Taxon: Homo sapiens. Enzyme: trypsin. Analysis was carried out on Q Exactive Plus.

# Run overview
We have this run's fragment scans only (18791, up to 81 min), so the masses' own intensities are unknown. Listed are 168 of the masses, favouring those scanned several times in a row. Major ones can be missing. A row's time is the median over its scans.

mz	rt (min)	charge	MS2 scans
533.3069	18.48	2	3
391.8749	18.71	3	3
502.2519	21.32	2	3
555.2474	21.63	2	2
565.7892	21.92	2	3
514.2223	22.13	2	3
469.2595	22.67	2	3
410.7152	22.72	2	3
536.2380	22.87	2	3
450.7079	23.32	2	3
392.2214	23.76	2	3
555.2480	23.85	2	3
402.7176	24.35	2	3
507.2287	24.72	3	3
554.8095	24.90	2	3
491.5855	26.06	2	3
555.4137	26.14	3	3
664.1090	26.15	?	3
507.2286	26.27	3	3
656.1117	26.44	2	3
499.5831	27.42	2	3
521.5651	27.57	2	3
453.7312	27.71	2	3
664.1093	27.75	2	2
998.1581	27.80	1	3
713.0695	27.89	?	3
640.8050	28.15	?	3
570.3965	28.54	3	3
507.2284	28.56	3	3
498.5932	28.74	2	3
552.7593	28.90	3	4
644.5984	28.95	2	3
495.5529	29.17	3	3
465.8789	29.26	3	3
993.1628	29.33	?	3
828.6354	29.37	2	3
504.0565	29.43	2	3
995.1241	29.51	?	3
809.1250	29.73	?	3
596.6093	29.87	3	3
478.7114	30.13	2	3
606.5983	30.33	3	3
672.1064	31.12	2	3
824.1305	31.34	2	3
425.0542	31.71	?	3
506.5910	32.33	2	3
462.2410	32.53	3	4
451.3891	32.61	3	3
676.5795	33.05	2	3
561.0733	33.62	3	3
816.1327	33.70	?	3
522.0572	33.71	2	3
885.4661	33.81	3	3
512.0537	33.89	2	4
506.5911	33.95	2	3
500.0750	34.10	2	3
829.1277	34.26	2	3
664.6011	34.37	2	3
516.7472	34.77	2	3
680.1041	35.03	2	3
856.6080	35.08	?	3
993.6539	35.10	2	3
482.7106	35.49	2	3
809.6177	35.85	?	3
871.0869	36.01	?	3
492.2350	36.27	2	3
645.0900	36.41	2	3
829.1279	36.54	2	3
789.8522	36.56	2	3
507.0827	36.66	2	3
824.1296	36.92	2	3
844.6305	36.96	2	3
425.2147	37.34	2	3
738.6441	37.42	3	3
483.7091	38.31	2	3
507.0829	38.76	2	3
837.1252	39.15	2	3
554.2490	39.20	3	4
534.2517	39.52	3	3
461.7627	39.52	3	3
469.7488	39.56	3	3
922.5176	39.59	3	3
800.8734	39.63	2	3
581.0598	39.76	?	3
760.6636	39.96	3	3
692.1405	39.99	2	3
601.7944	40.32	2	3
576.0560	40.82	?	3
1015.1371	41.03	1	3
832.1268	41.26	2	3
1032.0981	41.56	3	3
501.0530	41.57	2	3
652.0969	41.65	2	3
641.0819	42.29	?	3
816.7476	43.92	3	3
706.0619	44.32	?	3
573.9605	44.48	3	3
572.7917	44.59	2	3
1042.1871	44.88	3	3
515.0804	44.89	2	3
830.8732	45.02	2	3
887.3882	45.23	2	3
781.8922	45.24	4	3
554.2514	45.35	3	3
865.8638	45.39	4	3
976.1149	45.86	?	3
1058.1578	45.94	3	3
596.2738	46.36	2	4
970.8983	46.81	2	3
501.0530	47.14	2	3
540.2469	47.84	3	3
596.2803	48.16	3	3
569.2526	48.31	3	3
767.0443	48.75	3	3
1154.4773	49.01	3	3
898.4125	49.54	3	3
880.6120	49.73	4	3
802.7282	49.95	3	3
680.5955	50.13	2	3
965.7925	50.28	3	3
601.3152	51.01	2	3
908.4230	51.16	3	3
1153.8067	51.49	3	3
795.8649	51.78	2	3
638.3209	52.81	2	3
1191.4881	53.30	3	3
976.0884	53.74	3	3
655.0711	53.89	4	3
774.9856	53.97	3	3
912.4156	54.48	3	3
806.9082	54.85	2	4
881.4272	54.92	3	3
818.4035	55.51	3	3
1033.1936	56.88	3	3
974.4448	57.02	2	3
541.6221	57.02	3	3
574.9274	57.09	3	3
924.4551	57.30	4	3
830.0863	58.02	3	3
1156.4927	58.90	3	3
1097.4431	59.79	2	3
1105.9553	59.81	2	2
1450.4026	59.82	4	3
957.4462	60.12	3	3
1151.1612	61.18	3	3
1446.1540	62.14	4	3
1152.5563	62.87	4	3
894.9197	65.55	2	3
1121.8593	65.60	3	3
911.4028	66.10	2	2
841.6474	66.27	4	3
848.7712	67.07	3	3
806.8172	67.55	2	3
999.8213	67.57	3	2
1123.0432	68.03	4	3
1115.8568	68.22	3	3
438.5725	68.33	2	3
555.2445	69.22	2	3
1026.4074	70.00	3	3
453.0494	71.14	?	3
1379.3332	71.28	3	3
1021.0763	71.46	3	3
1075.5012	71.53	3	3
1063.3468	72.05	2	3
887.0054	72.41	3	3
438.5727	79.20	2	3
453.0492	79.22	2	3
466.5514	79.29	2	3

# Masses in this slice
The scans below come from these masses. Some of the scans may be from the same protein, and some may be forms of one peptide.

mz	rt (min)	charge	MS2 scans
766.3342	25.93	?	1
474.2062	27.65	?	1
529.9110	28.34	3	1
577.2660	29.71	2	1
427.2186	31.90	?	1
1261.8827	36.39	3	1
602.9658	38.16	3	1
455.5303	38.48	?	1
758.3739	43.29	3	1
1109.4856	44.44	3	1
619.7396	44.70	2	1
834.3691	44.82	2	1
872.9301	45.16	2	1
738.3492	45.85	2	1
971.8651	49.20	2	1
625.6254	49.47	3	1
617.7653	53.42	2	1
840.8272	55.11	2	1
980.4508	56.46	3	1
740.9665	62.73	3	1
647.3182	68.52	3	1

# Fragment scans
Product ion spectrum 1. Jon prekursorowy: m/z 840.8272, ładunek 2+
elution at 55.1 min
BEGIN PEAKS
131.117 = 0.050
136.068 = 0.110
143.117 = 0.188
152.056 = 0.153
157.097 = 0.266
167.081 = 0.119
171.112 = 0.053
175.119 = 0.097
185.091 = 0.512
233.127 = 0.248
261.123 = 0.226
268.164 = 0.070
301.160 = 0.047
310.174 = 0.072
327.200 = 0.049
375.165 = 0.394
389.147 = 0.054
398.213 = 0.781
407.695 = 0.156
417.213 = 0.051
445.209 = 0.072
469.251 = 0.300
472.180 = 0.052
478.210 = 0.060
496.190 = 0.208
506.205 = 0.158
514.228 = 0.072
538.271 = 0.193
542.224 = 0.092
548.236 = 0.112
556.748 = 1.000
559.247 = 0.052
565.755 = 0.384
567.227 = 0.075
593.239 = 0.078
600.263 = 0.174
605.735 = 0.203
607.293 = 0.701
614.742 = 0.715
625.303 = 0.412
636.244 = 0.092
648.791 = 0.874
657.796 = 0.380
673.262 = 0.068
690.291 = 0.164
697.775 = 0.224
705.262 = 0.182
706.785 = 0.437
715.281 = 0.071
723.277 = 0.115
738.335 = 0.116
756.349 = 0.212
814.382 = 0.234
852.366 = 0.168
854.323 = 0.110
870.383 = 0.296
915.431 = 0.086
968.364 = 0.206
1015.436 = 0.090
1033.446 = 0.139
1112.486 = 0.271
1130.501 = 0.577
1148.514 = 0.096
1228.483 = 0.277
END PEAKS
Peptide call: GLPSPYNMSS[+79.9663]APGS[+79.9663]R
Chance of being right: 60%
Next best: GLPSPYNMS[+79.9663]SAPGS[+79.9663]R [40%]
Matched peaks for the first candidate: y1 175.119; y4 496.190; y5 567.227; b2 171.112; b3 268.164; y3-H3PO4 301.160; y4-H3PO4 398.213; y5-H3PO4 469.251; y6-H3PO4 636.244; y7-H3PO4 723.277; y8-H3PO4 854.323; y9-H3PO4 968.364; y11-H3PO4 1228.483; y11-H3PO4²⁺ 614.742; y13-H3PO4²⁺ 706.785; a2 143.117; int(PYN) 375.165; int(PSPY) 445.209; int(PYNM) 506.205; int(PSPYN) 559.247; int(PYNMS) 593.239; int(PSPYNM) 690.291

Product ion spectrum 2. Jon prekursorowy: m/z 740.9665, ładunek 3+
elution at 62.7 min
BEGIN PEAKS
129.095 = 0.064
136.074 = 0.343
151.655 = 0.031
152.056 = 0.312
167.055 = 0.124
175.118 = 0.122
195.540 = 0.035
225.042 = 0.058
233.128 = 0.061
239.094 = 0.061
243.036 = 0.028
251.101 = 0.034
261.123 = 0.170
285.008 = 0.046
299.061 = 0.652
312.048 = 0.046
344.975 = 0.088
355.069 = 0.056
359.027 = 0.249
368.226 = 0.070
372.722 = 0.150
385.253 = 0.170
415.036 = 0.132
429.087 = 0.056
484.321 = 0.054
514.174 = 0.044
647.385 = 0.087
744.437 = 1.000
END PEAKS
Peptide call: S[+79.9663]EAEDEDDEDYVPYVPLR
Chance of being right: 80%
Next best: SEAEDEDDEDY[+79.9663]VPYVPLR [10%]
Matched peaks for the first candidate: y1 175.118; y3 385.253; y4 484.321; y5 647.385; y6 744.437; y6²⁺ 372.722; y3-NH3 368.226; b5-H3PO4 514.174; int(PY-CO) 233.128; int(PY) 261.123; Y immonium 136.074

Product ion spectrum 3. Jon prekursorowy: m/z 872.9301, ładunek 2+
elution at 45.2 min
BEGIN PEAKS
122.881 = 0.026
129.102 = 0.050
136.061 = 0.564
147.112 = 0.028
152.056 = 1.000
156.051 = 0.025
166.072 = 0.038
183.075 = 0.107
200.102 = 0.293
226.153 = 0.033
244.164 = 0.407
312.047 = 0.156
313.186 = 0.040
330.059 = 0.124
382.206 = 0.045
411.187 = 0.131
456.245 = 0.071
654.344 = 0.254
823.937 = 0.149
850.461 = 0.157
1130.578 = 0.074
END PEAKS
Peptide call: AQLSVQTS[+79.9663]PVPTPDPK
Chance of being right: 70%
Next best: AQLSVQT[+79.9663]SPVPTPDPK [15%]; AQLS[+79.9663]VQTSPVPTPDPK [5%]
Matched peaks for the first candidate: y1 147.112; y2 244.164; y4 456.245; y6 654.344; y8 850.461; b2 200.102; b3 313.186; y1-H2O 129.102; y2-H2O 226.153; b2-NH3 183.075; b4-H2O 382.206; p-H3PO4²⁺ 823.937; int(PTPD) 411.187

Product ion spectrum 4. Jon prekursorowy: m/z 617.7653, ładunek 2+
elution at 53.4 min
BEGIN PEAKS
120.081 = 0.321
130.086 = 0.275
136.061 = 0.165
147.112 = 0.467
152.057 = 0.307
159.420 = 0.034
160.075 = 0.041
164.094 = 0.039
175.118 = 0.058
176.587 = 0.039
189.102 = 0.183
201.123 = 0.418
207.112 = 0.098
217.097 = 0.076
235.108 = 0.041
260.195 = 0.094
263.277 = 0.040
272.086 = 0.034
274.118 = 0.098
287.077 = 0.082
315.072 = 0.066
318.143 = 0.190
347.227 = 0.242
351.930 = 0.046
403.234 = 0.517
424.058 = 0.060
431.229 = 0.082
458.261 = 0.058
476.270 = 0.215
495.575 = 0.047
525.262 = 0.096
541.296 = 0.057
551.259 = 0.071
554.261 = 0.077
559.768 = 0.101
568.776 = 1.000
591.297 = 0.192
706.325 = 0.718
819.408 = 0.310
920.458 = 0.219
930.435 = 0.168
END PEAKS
Peptide call: S[+79.9663]FTLDDESLK
Chance of being right: 95%
Next best: none in contention
Matched peaks: y1 147.112; y2 260.195; y3 347.227; y4 476.270; y5 591.297; y6 706.325; y7 819.408; y8 920.458; b2 315.072; y1-NH3 130.086; y4-H2O 458.261; y9-H2O²⁺ 525.262; b2-H3PO4 217.097; b3-H3PO4 318.143; b4-H3PO4 431.229; a2 287.077; p-H3PO4²⁺ 568.776; int(SL) 201.123; F immonium 120.081

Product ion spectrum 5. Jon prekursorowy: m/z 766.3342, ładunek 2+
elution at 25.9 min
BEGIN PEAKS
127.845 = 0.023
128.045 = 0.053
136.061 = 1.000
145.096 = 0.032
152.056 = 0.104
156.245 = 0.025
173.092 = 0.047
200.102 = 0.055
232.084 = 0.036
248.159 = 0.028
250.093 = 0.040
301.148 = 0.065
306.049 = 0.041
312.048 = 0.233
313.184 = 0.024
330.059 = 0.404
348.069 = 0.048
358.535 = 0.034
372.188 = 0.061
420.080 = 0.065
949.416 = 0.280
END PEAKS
Peptide call: TAQALS[+79.9663]SGSGSQETK
Chance of being right: 30%
Next best: TAQALSS[+79.9663]GSGSQETK [20%]; TAQALSSGSGS[+79.9663]QETK [20%]; TAQALSSGS[+79.9663]GSQETK [15%]
Matched peaks for the first candidate: y2 248.159; b2 173.092; b3 301.148; b4 372.188; y10-H3PO4 949.416; a2 145.096

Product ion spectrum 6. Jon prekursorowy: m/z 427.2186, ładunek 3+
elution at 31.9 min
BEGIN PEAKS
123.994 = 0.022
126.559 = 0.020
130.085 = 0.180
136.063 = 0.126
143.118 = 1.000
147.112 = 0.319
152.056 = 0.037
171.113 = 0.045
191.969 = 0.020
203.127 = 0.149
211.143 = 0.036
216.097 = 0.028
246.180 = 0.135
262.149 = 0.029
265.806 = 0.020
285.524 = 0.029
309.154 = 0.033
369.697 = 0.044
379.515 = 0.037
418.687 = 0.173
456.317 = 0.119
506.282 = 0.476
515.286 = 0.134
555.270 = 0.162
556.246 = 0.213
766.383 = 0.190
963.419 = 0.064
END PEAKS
Peptide call: GISQDRS[+79.9663]PLVK
Chance of being right: 75%
Next best: GIS[+79.9663]QDRSPLVK [15%]
Matched peaks for the first candidate: y1 147.112; y2 246.180; y4 456.317; y9²⁺ 555.270; b2 171.113; y1-NH3 130.085; y9-H3PO4²⁺ 506.282; a2 143.118; int(PL) 211.143; int(SQ) 216.097

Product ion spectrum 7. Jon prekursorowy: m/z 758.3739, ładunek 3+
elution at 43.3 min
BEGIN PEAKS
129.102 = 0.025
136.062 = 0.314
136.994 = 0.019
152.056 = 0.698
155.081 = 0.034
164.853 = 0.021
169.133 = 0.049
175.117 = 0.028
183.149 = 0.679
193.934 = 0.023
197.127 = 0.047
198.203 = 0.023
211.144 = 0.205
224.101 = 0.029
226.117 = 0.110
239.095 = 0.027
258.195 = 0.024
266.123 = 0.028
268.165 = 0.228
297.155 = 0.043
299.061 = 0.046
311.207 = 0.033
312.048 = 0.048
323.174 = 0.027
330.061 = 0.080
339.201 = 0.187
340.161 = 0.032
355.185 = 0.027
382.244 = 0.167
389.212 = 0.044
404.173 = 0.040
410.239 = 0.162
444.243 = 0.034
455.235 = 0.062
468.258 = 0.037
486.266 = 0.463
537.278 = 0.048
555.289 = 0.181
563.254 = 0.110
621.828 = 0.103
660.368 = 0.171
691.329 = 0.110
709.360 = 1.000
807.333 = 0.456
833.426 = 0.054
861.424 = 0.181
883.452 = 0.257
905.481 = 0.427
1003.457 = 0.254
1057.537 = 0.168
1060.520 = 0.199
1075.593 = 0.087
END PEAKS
Peptide call: PLGAAPQAEHQGLPVPGS[+79.9663]PGGQK
Chance of being right: 90%
Next best: none in contention
Matched peaks: y4 389.212; y5 486.266; y8 807.333; y8²⁺ 404.173; y10 1003.457; b2 211.144; b3 268.165; b4 339.201; b5 410.239; y1-H2O 129.102; y6-H3PO4 555.289; y8-H3PO4 709.360; y8-H3PO4²⁺ 355.185; y10-H3PO4 905.481; y12-H3PO4 1075.593; y18-H3PO4²⁺ 883.452; a2 183.149; a4 311.207; a5 382.244; int(PG) 155.081; int(PV-CO) 169.133; int(PV) 197.127; int(PQ) 226.117; int(HQ) 266.123; int(APQ) 297.155; int(PGGQ) 340.161; int(PQAEH) 563.254

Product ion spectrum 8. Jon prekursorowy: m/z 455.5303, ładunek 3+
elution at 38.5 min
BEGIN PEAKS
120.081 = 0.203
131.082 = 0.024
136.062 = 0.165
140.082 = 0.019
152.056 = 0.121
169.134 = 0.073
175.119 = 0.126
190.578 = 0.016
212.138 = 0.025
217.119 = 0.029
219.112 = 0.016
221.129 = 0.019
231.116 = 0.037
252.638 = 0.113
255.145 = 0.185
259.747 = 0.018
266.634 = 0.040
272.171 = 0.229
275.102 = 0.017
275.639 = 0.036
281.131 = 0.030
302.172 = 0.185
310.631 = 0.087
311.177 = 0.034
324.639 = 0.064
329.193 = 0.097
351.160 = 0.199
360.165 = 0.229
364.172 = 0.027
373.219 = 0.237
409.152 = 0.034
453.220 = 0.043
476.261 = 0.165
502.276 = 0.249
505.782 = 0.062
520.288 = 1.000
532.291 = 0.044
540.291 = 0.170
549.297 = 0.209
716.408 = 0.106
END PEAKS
Peptide call: ASS[+79.9663]RS[+79.9663]PVFTPR
Chance of being right: 45%
Next best: AS[+79.9663]SRS[+79.9663]PVFTPR [40%]; AS[+79.9663]S[+79.9663]RSPVFTPR [10%]
Matched peaks for the first candidate: y1 175.119; y2 272.171; y3 373.219; y4 520.288; y6 716.408; y2-NH3 255.145; y4-H2O 502.276; a2 131.082; F immonium 120.081

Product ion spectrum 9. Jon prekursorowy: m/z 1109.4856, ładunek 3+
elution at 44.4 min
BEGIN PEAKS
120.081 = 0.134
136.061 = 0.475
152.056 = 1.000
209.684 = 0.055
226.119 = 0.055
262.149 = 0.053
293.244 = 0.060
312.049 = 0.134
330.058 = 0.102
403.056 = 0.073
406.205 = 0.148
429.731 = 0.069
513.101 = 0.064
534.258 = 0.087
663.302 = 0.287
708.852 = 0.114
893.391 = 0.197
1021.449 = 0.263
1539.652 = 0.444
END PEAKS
Peptide call: AAFTTPDHAPLS[+79.9663]PQSSVASSGSEQTEEQGSSR
Chance of being right: 35%
Next best: AAFTT[+79.9663]PDHAPLSPQSSVASSGSEQTEEQGSSR [35%]; AAFT[+79.9663]TPDHAPLSPQSSVASSGSEQTEEQGSSR [10%]; AAFTTPDHAPLSPQS[+79.9663]SVASSGSEQTEEQGSSR [5%]
Matched peaks for the first candidate: y2 262.149; y4 406.205; y5 534.258; y6 663.302; y8 893.391; y9 1021.449; y15 1539.652; int(PQ) 226.119; F immonium 120.081

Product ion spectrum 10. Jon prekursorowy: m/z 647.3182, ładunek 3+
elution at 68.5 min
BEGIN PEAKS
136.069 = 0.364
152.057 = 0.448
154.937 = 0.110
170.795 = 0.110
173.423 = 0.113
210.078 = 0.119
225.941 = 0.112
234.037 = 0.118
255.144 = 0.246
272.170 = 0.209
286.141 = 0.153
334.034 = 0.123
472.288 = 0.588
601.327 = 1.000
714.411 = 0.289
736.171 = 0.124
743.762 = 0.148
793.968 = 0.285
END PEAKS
Peptide call: LDGLVET[+79.9663]PTGYIESLPR
Chance of being right: 65%
Next best: LDGLVETPT[+79.9663]GYIESLPR [20%]; LDGLVETPTGY[+79.9663]IESLPR [5%]
Matched peaks for the first candidate: y2 272.170; y4 472.288; y5 601.327; y6 714.411; b3 286.141; y2-NH3 255.144

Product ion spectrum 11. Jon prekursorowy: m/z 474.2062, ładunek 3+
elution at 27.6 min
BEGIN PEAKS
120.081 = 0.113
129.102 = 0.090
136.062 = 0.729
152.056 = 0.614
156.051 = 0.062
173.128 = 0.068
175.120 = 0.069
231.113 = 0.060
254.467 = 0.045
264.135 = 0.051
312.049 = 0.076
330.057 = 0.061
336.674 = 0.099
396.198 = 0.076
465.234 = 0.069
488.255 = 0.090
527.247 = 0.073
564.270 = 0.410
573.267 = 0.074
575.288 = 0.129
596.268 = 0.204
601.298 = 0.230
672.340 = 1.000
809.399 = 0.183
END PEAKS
Peptide call: ISS[+79.9663]PM[+15.9949]HPSAGGQR
Chance of being right: 70%
Next best: IS[+79.9663]SPM[+15.9949]HPSAGGQR [25%]
Matched peaks for the first candidate: y1 175.120; y5 488.255; y6 575.288; y7 672.340; y7²⁺ 336.674; y8 809.399; y10²⁺ 527.247; y8-H2O²⁺ 396.198; a2 173.128

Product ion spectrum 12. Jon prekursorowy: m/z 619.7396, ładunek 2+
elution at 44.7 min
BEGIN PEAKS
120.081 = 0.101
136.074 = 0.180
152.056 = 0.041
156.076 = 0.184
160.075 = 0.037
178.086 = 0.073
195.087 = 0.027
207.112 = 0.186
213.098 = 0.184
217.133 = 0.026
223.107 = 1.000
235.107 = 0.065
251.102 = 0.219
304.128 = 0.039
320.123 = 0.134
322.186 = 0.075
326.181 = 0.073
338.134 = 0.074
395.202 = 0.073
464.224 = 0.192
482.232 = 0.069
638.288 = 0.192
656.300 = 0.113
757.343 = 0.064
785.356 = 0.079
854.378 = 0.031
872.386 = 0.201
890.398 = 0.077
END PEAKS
Peptide call: SYSFSSSS[+79.9663]IGH
Chance of being right: 75%
Next best: SYSFSSS[+79.9663]SIGH [15%]
Matched peaks for the first candidate: y1 156.076; y2 213.098; y3 326.181; b2 251.102; b3 338.134; y2-H2O 195.087; y4-H3PO4 395.202; y5-H3PO4 482.232; y7-H3PO4 656.300; y9-H3PO4 890.398; b3-H2O 320.123; a2 223.107; int(SF-CO) 207.112; int(SF) 235.107; F immonium 120.081; Y immonium 136.074

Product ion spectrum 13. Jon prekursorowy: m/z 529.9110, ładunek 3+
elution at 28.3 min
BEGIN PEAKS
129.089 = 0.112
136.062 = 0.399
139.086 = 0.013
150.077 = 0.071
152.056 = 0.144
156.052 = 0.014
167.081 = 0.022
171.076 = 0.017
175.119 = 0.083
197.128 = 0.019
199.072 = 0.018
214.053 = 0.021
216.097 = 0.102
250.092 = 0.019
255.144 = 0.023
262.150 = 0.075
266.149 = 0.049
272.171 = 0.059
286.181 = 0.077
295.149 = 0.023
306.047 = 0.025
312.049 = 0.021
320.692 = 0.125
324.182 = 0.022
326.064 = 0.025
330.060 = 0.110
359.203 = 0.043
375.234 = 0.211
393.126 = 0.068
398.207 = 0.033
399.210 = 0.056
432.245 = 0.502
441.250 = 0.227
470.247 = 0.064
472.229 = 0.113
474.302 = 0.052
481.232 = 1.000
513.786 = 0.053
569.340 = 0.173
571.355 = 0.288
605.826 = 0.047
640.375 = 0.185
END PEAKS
Peptide call: TNTM[+15.9949]NGSKS[+79.9663]PVISR
Chance of being right: 98%
Next best: none in contention
Matched peaks: y1 175.119; y2 262.150; y3 375.234; y4 474.302; y5 571.355; y5²⁺ 286.181; b2 216.097; y6-H3PO4 640.375; y6-H3PO4²⁺ 320.692; y10-H3PO4²⁺ 513.786; b2-NH3 199.072

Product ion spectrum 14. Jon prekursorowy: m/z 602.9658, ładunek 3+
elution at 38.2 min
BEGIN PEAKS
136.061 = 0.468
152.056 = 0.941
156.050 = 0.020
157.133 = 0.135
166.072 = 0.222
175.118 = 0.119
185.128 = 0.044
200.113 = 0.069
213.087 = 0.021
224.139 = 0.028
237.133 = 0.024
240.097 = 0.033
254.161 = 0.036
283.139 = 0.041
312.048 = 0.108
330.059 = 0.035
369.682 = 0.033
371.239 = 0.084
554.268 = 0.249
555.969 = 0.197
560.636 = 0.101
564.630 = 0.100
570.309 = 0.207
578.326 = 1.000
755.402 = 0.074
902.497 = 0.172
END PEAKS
Peptide call: none found

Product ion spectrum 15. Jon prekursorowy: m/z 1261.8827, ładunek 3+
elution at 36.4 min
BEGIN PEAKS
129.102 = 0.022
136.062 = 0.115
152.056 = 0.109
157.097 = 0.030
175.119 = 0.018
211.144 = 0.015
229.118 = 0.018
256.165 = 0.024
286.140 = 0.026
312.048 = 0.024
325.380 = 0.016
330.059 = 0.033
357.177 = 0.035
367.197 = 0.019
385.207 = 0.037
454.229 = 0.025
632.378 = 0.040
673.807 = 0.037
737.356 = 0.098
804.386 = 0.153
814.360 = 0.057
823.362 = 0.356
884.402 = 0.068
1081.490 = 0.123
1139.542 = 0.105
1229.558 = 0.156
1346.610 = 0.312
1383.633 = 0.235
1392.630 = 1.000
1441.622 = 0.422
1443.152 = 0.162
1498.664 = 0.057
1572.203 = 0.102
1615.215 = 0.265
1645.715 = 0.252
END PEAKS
Peptide call: VGVEASEETPQTSSSSARPGT[+79.9663]PSDHQSQEASQFER
Chance of being right: 45%
Next best: VGVEASEETPQTSS[+79.9663]SSARPGTPSDHQSQEASQFER [10%]; VGVEASEETPQTSSSS[+79.9663]ARPGTPSDHQSQEASQFER [10%]; VGVEASEETPQTS[+79.9663]SSSARPGTPSDHQSQEASQFER [10%]
Matched peaks for the first candidate: y1 175.119; y6 737.356; y9 1081.490; y11 1346.610; y11²⁺ 673.807; y14 1645.715; y14²⁺ 823.362; y26²⁺ 1441.622; b2 157.097; b3 256.165; b4 385.207; y14-H2O²⁺ 814.360; y23-H3PO4²⁺ 1229.558; y26-H3PO4²⁺ 1392.630; y27-H3PO4²⁺ 1443.152; y29-H3PO4²⁺ 1572.203; b4-H2O 367.197; b9-H2O 884.402; a2 129.102; int(VE) 229.118; int(GVE) 286.140; int(GVEA) 357.177

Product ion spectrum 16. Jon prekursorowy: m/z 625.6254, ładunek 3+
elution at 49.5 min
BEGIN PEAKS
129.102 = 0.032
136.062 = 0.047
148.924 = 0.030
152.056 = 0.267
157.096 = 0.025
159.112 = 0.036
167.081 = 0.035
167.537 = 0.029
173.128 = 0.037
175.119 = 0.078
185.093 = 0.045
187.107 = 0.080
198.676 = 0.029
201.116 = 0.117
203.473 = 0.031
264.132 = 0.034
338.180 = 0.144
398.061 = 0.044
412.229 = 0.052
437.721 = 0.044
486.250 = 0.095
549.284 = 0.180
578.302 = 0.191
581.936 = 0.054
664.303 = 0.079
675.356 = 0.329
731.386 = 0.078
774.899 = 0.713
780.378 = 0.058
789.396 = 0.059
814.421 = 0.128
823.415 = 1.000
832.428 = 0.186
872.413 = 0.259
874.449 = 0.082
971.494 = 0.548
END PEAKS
Peptide call: MPSARPPS[+79.9663]PPLSSWER
Chance of being right: 90%
Next best: none in contention
Matched peaks: y1 175.119; y5 664.303; y7 874.449; y7²⁺ 437.721; y8 971.494; y8²⁺ 486.250; y13²⁺ 780.378; y15²⁺ 872.413; y13-H3PO4²⁺ 731.386; y14-H3PO4²⁺ 774.899; int(PS-CO) 157.096; int(PS-H2O) 167.081; int(PS) 185.093; int(PSAR) 412.229

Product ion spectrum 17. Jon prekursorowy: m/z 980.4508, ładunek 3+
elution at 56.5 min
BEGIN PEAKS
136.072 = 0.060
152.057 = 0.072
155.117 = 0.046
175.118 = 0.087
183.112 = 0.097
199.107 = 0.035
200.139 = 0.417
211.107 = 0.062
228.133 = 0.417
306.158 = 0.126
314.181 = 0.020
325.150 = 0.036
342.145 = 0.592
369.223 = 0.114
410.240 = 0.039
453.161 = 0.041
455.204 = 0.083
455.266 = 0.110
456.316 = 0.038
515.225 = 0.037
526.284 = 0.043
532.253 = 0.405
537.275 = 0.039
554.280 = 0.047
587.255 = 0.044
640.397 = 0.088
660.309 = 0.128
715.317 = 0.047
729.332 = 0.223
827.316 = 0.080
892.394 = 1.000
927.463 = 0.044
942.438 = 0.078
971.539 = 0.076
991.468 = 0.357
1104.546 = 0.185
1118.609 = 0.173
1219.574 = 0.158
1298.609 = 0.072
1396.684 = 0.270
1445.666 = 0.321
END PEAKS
Peptide call: NLNIINTHAYNQPEDLVYS[+79.9663]QPEMR
Chance of being right: 99%
Next best: none in contention
Matched peaks: y1 175.118; y2 306.158; y4 532.253; y5 660.309; y6 827.316; y23³⁺ 942.438; b2 228.133; b4 455.266; b12 1396.684; y4-NH3 515.225; y6-H3PO4 729.332; y7-H3PO4 892.394; y8-H3PO4 991.468; y9-H3PO4 1104.546; y10-H3PO4 1219.574; y12-H3PO4 1445.666; b2-NH3 211.107; b3-NH3 325.150; a2 200.139; a3 314.181; int(PEDLV) 554.280

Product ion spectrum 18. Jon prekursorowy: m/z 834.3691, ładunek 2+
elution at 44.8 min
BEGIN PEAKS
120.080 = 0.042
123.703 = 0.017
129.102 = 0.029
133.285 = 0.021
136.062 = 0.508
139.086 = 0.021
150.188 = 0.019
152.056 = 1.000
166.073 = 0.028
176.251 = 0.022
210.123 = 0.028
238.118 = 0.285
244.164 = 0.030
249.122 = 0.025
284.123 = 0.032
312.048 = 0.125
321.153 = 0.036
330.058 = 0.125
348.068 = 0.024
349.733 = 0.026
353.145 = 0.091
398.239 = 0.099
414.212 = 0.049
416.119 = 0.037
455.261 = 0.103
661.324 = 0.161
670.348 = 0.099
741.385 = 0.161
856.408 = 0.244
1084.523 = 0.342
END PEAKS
Peptide call: FTS[+79.9663]PADLDASGAGPGPK
Chance of being right: 99%
Next best: none in contention
Matched peaks: y2 244.164; y4 398.239; y5 455.261; y8 670.348; y9 741.385; y10 856.408; y12 1084.523; b2 249.122; b3 416.119; y1-H2O 129.102; y15-H3PO4²⁺ 661.324; int(PAD) 284.123; F immonium 120.080

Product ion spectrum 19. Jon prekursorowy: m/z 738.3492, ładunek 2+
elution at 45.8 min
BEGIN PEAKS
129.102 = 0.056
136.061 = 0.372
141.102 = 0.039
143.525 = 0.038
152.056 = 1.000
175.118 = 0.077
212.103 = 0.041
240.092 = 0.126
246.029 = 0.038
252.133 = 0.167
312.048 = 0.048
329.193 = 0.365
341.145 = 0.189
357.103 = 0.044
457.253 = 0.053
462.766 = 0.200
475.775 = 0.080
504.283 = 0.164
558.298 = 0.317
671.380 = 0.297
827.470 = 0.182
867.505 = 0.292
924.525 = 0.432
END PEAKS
Peptide call: [-17.0265]-QQTST[+79.9663]PVLTQPGR
Chance of being right: 95%
Next best: [-17.0265]-QQTS[+79.9663]TPVLTQPGR [5%]
Matched peaks for the first candidate: y1 175.118; y3 329.193; y4 457.253; y5 558.298; y6 671.380; y8 867.505; b3 341.145; y9-H3PO4²⁺ 475.775; a2 212.103

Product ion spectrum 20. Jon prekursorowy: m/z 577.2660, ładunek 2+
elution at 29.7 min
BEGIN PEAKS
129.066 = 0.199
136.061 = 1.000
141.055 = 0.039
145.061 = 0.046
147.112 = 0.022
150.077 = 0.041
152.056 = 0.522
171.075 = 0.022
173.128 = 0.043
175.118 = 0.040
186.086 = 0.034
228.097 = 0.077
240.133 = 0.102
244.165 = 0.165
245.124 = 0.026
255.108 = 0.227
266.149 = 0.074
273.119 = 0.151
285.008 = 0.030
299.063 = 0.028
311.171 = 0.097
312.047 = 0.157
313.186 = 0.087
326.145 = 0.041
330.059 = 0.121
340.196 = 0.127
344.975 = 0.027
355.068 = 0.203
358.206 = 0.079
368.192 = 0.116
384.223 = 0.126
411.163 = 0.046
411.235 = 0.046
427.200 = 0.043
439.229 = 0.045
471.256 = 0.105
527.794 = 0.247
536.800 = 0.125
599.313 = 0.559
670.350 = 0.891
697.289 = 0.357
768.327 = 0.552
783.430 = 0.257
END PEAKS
Peptide call: GAGSIAGASAS[+79.9663]PK
Chance of being right: 99%
Next best: none in contention
Matched peaks: y1 147.112; y2 244.165; y3 411.163; y7 697.289; y8 768.327; b2 129.066; b3 186.086; b4 273.119; y3-H3PO4 313.186; y4-H3PO4 384.223; y5-H3PO4 471.256; y7-H3PO4 599.313; y8-H3PO4 670.350; y9-H3PO4 783.430; b4-H2O 255.108; b5-H2O 368.192; b6-H2O 439.229; a4 245.124; int(GS) 145.061

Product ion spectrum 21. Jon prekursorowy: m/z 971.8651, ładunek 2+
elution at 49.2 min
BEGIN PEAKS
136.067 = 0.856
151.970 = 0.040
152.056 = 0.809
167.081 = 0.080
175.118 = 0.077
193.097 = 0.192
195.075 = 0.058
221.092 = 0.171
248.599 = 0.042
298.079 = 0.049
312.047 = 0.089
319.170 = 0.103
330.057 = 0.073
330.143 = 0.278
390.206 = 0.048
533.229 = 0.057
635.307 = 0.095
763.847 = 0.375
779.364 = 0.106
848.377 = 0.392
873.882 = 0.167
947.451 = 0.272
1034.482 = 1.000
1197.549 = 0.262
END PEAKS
Peptide call: GYYS[+79.9663]PYSVS[+79.9663]GSGSTAGSR
Chance of being right: 80%
Next best: GYY[+79.9663]SPYSVS[+79.9663]GSGSTAGSR [10%]; GYYS[+79.9663]PYSVSGS[+79.9663]GSTAGSR [5%]
Matched peaks for the first candidate: y1 175.118; y3 319.170; y4 390.206; y7 635.307; y9 779.364; b2 221.092; y10-H3PO4 848.377; y11-H3PO4 947.451; y12-H3PO4 1034.482; y13-H3PO4 1197.549; a2 193.097

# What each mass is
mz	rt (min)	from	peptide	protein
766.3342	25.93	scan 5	TAQALS[+79.9663]SGSGSQETK (site uncertain)	OXSR1
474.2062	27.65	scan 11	ISS[+79.9663]PM[+15.9949]HPSAGGQR (site uncertain)	SUPT5H
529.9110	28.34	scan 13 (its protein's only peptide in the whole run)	TNTM[+15.9949]NGSKS[+79.9663]PVISR	ENAH (rests on one peptide)
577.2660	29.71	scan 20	GAGSIAGASAS[+79.9663]PK	DSP
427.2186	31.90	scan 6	GISQDRS[+79.9663]PLVK (site uncertain)	ARHGAP21
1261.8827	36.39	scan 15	VGVEASEETPQTSSSSARPGT[+79.9663]PSDHQSQEASQFER (only a guess)	GIGYF2, if the peptide is right
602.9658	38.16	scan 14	unknown	-
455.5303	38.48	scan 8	ASS[+79.9663]RS[+79.9663]PVFTPR (site uncertain)	VAV2
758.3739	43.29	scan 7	PLGAAPQAEHQGLPVPGS[+79.9663]PGGQK	CEP170B
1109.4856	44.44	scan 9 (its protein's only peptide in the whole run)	AAFTTPDHAPLS[+79.9663]PQSSVASSGSEQTEEQGSSR (site uncertain)	SAMD4B (rests on one peptide)
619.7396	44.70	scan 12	SYSFSSSS[+79.9663]IGH (site uncertain)	DSP
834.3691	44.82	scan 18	FTS[+79.9663]PADLDASGAGPGPK	VAV2 (or a close relative)
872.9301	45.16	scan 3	AQLSVQTS[+79.9663]PVPTPDPK (site uncertain)	SYNJ1
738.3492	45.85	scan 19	[-17.0265]-QQTST[+79.9663]PVLTQPGR (site uncertain)	ARHGAP21
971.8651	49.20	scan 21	GYYS[+79.9663]PYSVS[+79.9663]GSGSTAGSR (site uncertain)	PLEC
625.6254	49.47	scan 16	MPSARPPS[+79.9663]PPLSSWER	KIF1C
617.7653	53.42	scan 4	S[+79.9663]FTLDDESLK	PROSER2
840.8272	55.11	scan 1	GLPSPYNMSS[+79.9663]APGS[+79.9663]R (site uncertain)	DSP
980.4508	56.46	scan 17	NLNIINTHAYNQPEDLVYS[+79.9663]QPEMR	PTPN14
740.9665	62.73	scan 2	S[+79.9663]EAEDEDDEDYVPYVPLR (site uncertain)	DDX41
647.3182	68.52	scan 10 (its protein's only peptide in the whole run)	LDGLVET[+79.9663]PTGYIESLPR (site uncertain)	NAP1L1 (rests on one peptide)

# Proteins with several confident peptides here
- Scans 1, 12 and 20: 3 peptides of Desmoplakin (DSP, P15924). These scans cover residues 2014-2026, 2812-2826 and 2861-2871 of its 2871 residues.
- Scans 6 and 19: 2 peptides of Rho GTPase-activating protein 21 (ARHGAP21, Q5T5U3). These scans cover residues 230-242 and 610-620 of its 1958 residues.
- Scans 8 and 18: 2 peptides of Isoform 3 of Guanine nucleotide exchange factor VAV2 (VAV2, P52735-3). These scans cover residues 564-580 and 767-777 of its 839 residues. 1 of the peptides could also come from a close relative.